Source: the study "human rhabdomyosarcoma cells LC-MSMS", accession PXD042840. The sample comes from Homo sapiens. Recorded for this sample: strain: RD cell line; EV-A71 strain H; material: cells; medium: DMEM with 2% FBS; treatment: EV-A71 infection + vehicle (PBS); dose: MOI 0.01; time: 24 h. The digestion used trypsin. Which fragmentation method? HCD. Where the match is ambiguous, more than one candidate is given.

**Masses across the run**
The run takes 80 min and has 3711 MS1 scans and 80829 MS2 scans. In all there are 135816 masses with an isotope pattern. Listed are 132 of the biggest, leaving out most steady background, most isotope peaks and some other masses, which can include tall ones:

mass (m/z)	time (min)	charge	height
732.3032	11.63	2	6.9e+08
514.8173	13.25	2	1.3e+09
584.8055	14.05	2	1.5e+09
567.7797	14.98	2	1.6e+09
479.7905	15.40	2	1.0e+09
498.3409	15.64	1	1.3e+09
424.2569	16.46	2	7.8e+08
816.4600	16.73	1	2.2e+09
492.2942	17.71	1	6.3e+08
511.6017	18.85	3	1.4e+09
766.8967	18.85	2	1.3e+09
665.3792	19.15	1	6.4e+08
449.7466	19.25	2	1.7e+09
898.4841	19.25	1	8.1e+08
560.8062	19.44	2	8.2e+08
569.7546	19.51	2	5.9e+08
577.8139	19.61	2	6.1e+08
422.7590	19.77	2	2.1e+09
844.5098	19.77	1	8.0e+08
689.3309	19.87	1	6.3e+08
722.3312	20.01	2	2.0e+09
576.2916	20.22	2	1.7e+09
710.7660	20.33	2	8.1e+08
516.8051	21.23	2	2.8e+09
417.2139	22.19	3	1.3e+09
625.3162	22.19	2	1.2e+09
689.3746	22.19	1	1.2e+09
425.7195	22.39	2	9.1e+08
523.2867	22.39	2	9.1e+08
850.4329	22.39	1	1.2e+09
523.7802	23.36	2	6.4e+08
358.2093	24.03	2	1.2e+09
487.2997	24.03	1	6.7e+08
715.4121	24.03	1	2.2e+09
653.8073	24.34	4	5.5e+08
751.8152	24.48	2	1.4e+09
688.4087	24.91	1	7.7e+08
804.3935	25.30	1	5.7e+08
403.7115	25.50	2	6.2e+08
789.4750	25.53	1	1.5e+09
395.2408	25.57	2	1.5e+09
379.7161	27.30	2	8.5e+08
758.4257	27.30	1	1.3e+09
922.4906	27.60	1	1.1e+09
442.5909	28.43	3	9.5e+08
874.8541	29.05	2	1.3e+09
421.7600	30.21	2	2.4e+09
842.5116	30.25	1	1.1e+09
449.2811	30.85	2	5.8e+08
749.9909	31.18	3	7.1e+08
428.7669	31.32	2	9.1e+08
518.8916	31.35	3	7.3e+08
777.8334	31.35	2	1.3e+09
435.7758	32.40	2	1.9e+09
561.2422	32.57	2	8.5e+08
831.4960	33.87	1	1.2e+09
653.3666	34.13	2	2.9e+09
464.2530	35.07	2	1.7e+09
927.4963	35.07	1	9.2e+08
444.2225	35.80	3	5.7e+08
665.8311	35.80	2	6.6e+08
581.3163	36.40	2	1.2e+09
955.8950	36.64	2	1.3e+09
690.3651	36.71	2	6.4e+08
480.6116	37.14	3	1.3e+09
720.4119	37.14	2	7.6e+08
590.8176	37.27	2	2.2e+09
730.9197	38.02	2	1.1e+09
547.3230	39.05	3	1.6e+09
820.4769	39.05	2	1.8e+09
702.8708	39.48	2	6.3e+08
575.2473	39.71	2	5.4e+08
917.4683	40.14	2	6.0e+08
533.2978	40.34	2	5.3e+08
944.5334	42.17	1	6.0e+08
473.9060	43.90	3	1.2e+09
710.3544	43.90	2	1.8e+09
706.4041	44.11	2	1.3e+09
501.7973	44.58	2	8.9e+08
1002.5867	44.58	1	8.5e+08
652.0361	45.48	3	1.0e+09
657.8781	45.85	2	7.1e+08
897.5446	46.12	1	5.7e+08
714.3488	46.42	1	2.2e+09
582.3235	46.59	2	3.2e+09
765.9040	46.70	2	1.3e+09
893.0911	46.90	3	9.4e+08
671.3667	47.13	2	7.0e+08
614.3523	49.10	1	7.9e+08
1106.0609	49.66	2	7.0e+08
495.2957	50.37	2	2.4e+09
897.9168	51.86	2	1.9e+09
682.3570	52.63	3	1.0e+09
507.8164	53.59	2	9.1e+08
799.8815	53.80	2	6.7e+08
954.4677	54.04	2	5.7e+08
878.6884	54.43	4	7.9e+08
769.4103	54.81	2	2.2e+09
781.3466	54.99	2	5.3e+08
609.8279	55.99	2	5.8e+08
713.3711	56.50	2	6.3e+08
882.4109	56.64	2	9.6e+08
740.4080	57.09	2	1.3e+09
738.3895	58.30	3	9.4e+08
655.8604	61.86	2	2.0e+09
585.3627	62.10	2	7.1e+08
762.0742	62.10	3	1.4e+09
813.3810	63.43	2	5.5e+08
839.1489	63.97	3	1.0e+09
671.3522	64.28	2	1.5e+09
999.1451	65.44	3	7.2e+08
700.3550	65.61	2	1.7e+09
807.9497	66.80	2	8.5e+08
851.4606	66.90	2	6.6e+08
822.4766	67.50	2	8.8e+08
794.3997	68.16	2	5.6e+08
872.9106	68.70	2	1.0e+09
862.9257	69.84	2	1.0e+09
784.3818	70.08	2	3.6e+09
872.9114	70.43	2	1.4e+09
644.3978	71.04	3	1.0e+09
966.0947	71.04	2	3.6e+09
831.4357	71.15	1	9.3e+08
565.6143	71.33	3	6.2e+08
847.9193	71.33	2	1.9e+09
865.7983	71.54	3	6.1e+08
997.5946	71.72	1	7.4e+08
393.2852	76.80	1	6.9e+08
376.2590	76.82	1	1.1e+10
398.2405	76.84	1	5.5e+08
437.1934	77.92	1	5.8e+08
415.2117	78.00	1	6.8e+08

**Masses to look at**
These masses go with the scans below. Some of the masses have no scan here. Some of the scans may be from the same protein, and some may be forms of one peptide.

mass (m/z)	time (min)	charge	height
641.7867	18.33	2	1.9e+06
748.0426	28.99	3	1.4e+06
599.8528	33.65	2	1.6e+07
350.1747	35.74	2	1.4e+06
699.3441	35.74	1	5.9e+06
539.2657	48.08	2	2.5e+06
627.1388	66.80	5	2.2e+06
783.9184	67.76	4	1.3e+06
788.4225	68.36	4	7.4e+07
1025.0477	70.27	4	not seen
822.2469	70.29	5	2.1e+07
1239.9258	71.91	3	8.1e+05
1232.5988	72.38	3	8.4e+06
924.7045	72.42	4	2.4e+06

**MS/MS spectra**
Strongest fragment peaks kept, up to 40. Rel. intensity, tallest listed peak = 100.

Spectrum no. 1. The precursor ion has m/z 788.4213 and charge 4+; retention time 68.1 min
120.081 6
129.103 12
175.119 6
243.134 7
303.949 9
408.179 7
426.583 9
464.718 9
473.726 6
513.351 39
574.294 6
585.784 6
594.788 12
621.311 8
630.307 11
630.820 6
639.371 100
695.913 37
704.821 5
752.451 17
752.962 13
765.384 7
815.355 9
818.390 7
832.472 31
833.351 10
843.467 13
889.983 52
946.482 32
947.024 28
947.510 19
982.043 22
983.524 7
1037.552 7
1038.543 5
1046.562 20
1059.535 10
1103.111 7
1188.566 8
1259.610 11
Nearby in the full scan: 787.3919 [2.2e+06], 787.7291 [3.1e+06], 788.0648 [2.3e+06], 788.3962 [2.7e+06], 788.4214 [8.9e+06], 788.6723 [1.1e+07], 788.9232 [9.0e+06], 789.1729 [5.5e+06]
Ions assigned: 175.119 y1 +R, 513.351 y4 +KPL, 639.371 y11 2+, 426.583 y11 3+, 695.913 y12 2+ +L, 752.451 y13 2+ +I, 832.472 y14 2+ +C[Carbamidomethyl], 889.983 y15 2+ +D, 982.043 y17 2+ +AL, 1046.562 y18 2+ +E, 1103.111 y19 2+ +L, 473.726 b10 2+, 1059.535 b11 +L, 1188.566 b12 +E, 594.788 b12 2+, 1259.610 b13 +A, 630.307 b13 2+, 1037.552 y18-H2O 2+, 815.355 b9-H2O, 408.179 b9-H2O 2+, 464.718 b10-H2O 2+, 585.784 b12-H2O 2+, 621.311 b13-H2O 2+, 243.134 LE internal
Best hit: KDGN[Deamidated]ASGTTLLEALDC[Carbamidomethyl]ILPPTRPTDKPLR
Estimated probability: 0.80

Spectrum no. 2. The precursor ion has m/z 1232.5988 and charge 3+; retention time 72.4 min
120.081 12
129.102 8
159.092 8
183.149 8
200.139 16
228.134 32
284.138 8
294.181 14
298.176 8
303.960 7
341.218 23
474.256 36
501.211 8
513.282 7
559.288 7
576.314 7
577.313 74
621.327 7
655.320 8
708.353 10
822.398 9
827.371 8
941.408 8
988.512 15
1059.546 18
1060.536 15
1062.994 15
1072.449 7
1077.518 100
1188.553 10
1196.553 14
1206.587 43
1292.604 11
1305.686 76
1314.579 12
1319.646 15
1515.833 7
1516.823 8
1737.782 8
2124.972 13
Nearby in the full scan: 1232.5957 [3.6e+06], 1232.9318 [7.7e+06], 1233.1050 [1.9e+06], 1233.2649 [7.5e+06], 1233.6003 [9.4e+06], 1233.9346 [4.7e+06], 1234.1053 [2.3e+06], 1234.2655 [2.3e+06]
Ions assigned: 294.181 y2 +FK, 577.313 y4 +PW, 708.353 y5 +M, 822.398 y6 +N, 1077.518 y9 +PSA, 1319.646 y11 +LE, 576.314 b5, 988.512 b9, 1059.546 b10 +A, 1305.686 b12 +FV, 1515.833 b14 +PI, 129.102 y1-H2O, 1188.553 y10-H2O, 559.288 b5-NH3, 284.138 PW internal, 298.176 PIS internal, 501.211 PSANM internal, 655.320 PISGWN internal, 120.081 immonium F, 159.092 immonium W, 1516.823 b14 13C
Best hit: KIGYNPDTVAFVPISGWNGDNMLEPSANMPWFK
Estimated probability: 0.90

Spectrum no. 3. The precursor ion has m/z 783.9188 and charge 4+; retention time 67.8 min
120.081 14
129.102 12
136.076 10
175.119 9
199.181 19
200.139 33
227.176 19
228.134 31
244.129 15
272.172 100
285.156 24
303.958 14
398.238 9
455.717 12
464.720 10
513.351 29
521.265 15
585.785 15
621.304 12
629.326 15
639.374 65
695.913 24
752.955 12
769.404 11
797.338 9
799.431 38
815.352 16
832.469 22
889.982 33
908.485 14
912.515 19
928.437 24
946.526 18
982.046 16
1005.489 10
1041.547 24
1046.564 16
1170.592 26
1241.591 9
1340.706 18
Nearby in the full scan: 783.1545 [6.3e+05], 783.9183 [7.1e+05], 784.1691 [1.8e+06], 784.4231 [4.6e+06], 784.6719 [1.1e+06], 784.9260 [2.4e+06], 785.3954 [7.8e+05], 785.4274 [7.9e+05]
Ions assigned: 175.119 y1 +R, 513.351 y4 +KPL, 639.374 y11 2+, 695.913 y12 2+ +L, 832.469 y14 2+ +C[Carbamidomethyl]I, 889.982 y15 2+ +D, 946.526 y16 2+ +L, 982.046 y17 2+ +A, 1046.564 y18 2+ +E, 244.129 b2 +KD, 815.352 b9, 928.437 b10 +L, 464.720 b10 2+, 521.265 b11 2+ +L, 585.785 b12 2+ +E, 1241.591 b13 +A, 621.304 b13 2+, 797.338 b9-H2O, 455.717 b10-H2O 2+, 199.181 LL-CO internal, 227.176 LL internal
Best hit: KDGN[Ammonia-loss]ASGTTLLEALDC[Carbamidomethyl]ILPPTRPTDKPLR
Estimated probability: 0.35

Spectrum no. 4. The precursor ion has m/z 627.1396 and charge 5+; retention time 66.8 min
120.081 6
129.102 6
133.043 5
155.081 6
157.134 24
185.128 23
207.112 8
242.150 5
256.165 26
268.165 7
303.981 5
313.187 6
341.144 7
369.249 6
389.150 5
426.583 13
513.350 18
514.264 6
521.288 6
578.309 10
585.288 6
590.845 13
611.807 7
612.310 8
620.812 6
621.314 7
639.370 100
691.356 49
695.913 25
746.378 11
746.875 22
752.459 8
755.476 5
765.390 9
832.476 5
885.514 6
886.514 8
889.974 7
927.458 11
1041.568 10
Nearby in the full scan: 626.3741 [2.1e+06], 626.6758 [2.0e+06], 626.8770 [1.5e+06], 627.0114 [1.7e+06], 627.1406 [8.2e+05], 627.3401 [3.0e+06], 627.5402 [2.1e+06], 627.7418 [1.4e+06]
Ions assigned: 513.350 y4, 590.845 y10 2+, 639.370 y11 2+ +P, 426.583 y11 3+, 695.913 y12 2+ +L, 752.459 y13 2+ +I, 832.476 y14 2+ +C[Carbamidomethyl], 889.974 y15 2+ +D, 927.458 b10, 585.288 b12 2+ +LE, 620.812 b13 2+ +A, 611.807 b13-H2O 2+, 157.134 AL-CO internal, 185.128 AL internal, 389.150 LDC[Carbamidomethyl] internal, 133.043 immonium C(cam), 612.310 b13-H2O 2+ 13C, 621.314 b13 2+ 13C
Best hit: KDGNASGT[Dehydrated]TLLEALDC[Carbamidomethyl]ILPPTRPTDKPLR
Estimated probability: 0.10
Alternative assignments: KDGNASGTT[Dehydrated]LLEALDC[Carbamidomethyl]ILPPTRPTDKPLR 0.10; KDGNAS[Dehydrated]GTTLLEALDC[Carbamidomethyl]ILPPTRPTDKPLR 0.05; KD[Dehydrated]GNASGTTLLEALDC[Carbamidomethyl]ILPPTRPTDKPLR 0.05
Positional isomers that this scan does not fully resolve.

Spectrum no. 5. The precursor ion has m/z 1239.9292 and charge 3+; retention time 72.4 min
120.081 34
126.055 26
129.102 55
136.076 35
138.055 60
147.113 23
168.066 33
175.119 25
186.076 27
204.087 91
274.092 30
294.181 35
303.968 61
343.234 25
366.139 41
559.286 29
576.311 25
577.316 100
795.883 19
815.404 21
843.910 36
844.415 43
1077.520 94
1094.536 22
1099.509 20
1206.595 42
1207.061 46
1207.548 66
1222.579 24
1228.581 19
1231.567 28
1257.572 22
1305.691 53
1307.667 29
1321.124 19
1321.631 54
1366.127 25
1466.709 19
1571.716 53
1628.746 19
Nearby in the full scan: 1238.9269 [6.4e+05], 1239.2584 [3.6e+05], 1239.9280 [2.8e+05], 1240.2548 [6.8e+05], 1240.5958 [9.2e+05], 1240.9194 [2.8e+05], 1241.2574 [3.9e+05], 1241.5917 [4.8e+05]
Ions assigned: 147.113 y1 +K, 294.181 y2 +F, 577.316 y4 +PW, 1077.520 y9, 1207.061 y21 2+, 1571.716 y28 2+, 1628.746 y29 2+ +N, 576.311 b5, 1206.595 b11, 1305.691 b12 +V, 1321.124 b24 2+, 129.102 y1-H2O, 559.286 b5-NH3, 120.081 immonium F, 136.076 immonium Y, 1321.631 b24 2+ 13C
Best hit: KIGYNPDTVAFVPISGWNGDNMLEPSANMPWFK, carrying a sodium ion in place of a proton (+21.982 Da) at an undetermined site
Estimated probability: 0.40

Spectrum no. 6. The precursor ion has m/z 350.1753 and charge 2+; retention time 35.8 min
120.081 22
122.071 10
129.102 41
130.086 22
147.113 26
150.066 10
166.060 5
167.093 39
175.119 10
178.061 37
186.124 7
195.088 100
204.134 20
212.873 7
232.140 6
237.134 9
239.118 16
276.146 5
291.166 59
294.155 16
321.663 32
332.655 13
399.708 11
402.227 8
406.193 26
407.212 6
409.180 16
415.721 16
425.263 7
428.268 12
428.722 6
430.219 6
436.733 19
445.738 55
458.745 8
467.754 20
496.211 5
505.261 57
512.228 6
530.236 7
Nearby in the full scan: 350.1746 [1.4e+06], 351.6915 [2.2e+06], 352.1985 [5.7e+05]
Ions assigned: 147.113 y1 +K, 204.134 y2 +G, 291.166 y3 +S, 406.193 y4 +D, 505.261 y5 +V, 321.663 y6 2+ +H, 195.088 b2 +GH, 294.155 b3 +V, 409.180 b4 +D, 496.211 b5 +S, 129.102 y1-H2O, 130.086 y1-NH3, 186.124 y2-H2O, 276.146 b3-H2O, 167.093 a2, 237.134 HV internal
Best hit: GHVDSGK
Estimated probability: 0.99

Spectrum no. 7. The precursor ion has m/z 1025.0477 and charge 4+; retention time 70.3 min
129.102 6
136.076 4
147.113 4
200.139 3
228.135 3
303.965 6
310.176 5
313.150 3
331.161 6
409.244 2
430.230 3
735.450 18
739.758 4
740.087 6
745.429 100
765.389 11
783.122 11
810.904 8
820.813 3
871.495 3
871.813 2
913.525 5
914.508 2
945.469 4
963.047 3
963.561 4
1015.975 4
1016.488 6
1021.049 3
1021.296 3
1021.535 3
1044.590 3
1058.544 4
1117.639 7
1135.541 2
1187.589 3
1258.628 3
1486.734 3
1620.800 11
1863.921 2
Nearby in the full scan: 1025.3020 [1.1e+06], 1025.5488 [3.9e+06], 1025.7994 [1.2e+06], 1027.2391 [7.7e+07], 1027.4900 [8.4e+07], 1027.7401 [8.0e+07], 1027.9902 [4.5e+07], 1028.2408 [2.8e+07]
Ions assigned: 147.113 y1 +K, 310.176 y2 +Y, 409.244 y3 +V, 735.450 y12 2+, 1117.639 y19 2+, 745.429 y19 3+, 783.122 y20 3+ +L, 820.813 y21 3+ +I, 945.469 b10, 1058.544 b11 +L, 1187.589 b12 +E, 1258.628 b13 +A, 1486.734 b15 +LD, 1863.921 b18 +C[Trioxidation]IL, 129.102 y1-H2O, 136.076 immonium Y
Best hit: KDGNASGTTLLEALDC[Trioxidation]ILPPTRPTDKPLRLPLQDVYK
Estimated probability: 0.35

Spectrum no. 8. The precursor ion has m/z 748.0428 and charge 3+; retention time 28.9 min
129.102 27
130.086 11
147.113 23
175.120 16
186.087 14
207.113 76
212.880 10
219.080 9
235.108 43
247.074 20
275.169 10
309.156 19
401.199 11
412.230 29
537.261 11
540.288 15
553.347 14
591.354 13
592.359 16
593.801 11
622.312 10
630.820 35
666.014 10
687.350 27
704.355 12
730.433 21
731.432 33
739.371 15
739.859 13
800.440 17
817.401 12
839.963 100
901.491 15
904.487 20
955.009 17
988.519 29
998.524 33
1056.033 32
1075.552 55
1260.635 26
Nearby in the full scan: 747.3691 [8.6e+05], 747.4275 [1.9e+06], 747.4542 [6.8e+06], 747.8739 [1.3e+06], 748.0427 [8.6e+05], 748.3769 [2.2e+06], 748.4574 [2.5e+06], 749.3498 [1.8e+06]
Ions assigned: 147.113 y1 +K, 839.963 y13 2+, 904.487 y14 2+ +E, 955.009 y15 2+ +T, 998.524 y16 2+ +S, 666.014 y16 3+, 1056.033 y17 2+ +D, 247.074 b2 +MD, 129.102 y1-H2O, 130.086 y1-NH3, 219.080 a2
Best hit: MDSTEPPYSQK[Trimethyl]RYEEIVK
Estimated probability: 0.30

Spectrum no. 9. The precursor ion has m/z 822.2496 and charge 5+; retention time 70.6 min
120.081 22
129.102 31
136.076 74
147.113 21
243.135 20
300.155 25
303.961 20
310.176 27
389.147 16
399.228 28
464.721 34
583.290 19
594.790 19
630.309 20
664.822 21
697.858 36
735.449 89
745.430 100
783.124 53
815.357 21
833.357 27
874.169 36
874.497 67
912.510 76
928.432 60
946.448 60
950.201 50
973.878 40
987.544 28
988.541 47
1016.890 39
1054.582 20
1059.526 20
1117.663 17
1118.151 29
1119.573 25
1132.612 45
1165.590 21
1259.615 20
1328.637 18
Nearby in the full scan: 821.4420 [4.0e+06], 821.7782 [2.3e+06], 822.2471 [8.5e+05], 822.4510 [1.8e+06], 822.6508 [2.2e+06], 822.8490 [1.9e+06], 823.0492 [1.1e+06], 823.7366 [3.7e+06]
Ions assigned: 147.113 y1 +K, 310.176 y2 +Y, 735.449 y12 2+, 745.430 y19 3+, 783.124 y20 3+ +L, 874.169 y22 3+ +C[Carbamidomethyl]I, 912.510 y23 3+ +D, 950.201 y24 3+ +L, 973.878 y25 3+ +A, 1016.890 y26 3+ +E, 1054.582 y27 3+ +L, 833.357 b9, 946.448 b10 +L, 1059.526 b11 +L, 594.790 b12 2+ +E, 1259.615 b13 +A, 630.309 b13 2+, 129.102 y1-H2O, 815.357 b9-H2O, 928.432 b10-H2O, 464.721 b10-H2O 2+, 243.135 LE internal, 300.155 ALD internal, 389.147 LDC[Carbamidomethyl] internal, 136.076 immonium Y, 874.497 y22 3+ 13C
Best hit: KDGN[Deamidated]ASGTTLLEALDC[Carbamidomethyl]ILPPTRPTDKPLRLPLQDVYK
Estimated probability: 0.80

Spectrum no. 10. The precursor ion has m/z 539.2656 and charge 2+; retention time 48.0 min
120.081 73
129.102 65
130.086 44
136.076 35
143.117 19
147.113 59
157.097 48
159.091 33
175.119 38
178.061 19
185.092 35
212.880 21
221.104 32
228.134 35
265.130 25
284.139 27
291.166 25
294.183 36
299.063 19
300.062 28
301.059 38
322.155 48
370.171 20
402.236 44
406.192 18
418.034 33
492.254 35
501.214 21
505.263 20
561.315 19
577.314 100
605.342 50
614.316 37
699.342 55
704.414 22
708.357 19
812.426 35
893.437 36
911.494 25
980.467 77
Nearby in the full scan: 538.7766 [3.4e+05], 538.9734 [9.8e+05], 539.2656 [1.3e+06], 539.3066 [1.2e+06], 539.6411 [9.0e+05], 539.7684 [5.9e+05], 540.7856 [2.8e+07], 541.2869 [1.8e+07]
Relative to scan 2, the neutral mass is about 2618.26 Da lighter. Shared peaks include scan 2's y2, y4 and y5.
Ions assigned: 147.113 y1 +K, 294.183 y2 +F, 577.314 y4 +PW, 708.357 y5 +M, 893.437 y7 +AN, 980.467 y8 +S, 185.092 b2 +PS, 370.171 b4 +AN, 501.214 b5 +M, 129.102 y1-H2O, 130.086 y1-NH3, 157.097 a2, 228.134 a3, 284.139 PW internal, 120.081 immonium F, 159.091 immonium W
Best hit: PSANMPWFK
Estimated probability: 0.99

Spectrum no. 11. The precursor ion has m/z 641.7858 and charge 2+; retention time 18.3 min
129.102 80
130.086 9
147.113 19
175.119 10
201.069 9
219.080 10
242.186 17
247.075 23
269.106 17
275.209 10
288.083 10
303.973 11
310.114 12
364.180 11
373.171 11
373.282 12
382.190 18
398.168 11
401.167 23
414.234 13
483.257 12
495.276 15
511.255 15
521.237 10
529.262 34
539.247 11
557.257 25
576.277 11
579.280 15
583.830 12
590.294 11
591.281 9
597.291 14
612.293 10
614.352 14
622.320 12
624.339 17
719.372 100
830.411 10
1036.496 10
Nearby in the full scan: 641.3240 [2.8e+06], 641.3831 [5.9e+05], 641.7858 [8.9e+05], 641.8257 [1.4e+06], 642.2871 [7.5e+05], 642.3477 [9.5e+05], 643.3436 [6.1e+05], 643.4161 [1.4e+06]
Ions assigned: 147.113 y1 +K, 622.320 y5, 719.372 y6 +P, 1036.496 y9 +STE, 247.075 b2 +MD, 129.102 y1-H2O, 130.086 y1-NH3, 830.411 y7-H2O, 219.080 a2
Best hit: MDSTEPPYSQK
Estimated probability: 0.90

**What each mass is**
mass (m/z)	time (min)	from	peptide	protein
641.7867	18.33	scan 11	MDSTEPPYSQK	EEF1A1 (or a close relative)
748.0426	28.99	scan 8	MDSTEPPYSQK[Trimethyl]RYEEIVK (only a guess)	EEF1A1 (or a close relative), if the peptide is right
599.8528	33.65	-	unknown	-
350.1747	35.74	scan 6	GHVDSGK	EEF1A1 (or a close relative)
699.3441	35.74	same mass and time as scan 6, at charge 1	GHVDSGK	EEF1A1 (or a close relative)
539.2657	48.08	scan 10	PSANMPWFK	EEF1A1 (or a close relative)
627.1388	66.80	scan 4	KDGNASGT[Dehydrated]TLLEALDC[Carbamidomethyl]ILPPTRPTDKPLR (only a guess)	EEF1A1 (or a close relative), if the peptide is right
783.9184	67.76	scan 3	KDGN[Ammonia-loss]ASGTTLLEALDC[Carbamidomethyl]ILPPTRPTDKPLR (only a guess)	EEF1A1 (or a close relative), if the peptide is right
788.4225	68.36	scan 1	KDGN[Deamidated]ASGTTLLEALDC[Carbamidomethyl]ILPPTRPTDKPLR (uncertain)	EEF1A1 (or a close relative), if the peptide is right
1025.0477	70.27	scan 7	KDGNASGTTLLEALDC[Trioxidation]ILPPTRPTDKPLRLPLQDVYK (only a guess)	EEF1A1 (or a close relative), if the peptide is right
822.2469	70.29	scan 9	KDGN[Deamidated]ASGTTLLEALDC[Carbamidomethyl]ILPPTRPTDKPLRLPLQDVYK (uncertain)	EEF1A1 (or a close relative), if the peptide is right
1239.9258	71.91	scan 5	KIGYNPDTVAFVPISGWNGDNMLEPSANMPWFK plus a sodium ion in place of a proton (+21.982 Da), site not determined (only a guess)	EEF1A1 (or a close relative), if the peptide is right
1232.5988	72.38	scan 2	KIGYNPDTVAFVPISGWNGDNMLEPSANMPWFK	EEF1A1 (or a close relative)
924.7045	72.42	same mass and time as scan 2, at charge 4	KIGYNPDTVAFVPISGWNGDNMLEPSANMPWFK	EEF1A1 (or a close relative)

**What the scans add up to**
- Scans 2, 6, 10 and 11: 4 peptides of Elongation factor 1-alpha 1 (EEF1A1, P68104). These scans cover residues 14-20, 155-165 and 180-212 of its 462 residues. Each could also come from a close relative. Scans 1, 3, 4, 5, 7, 8 and 9 may belong here too.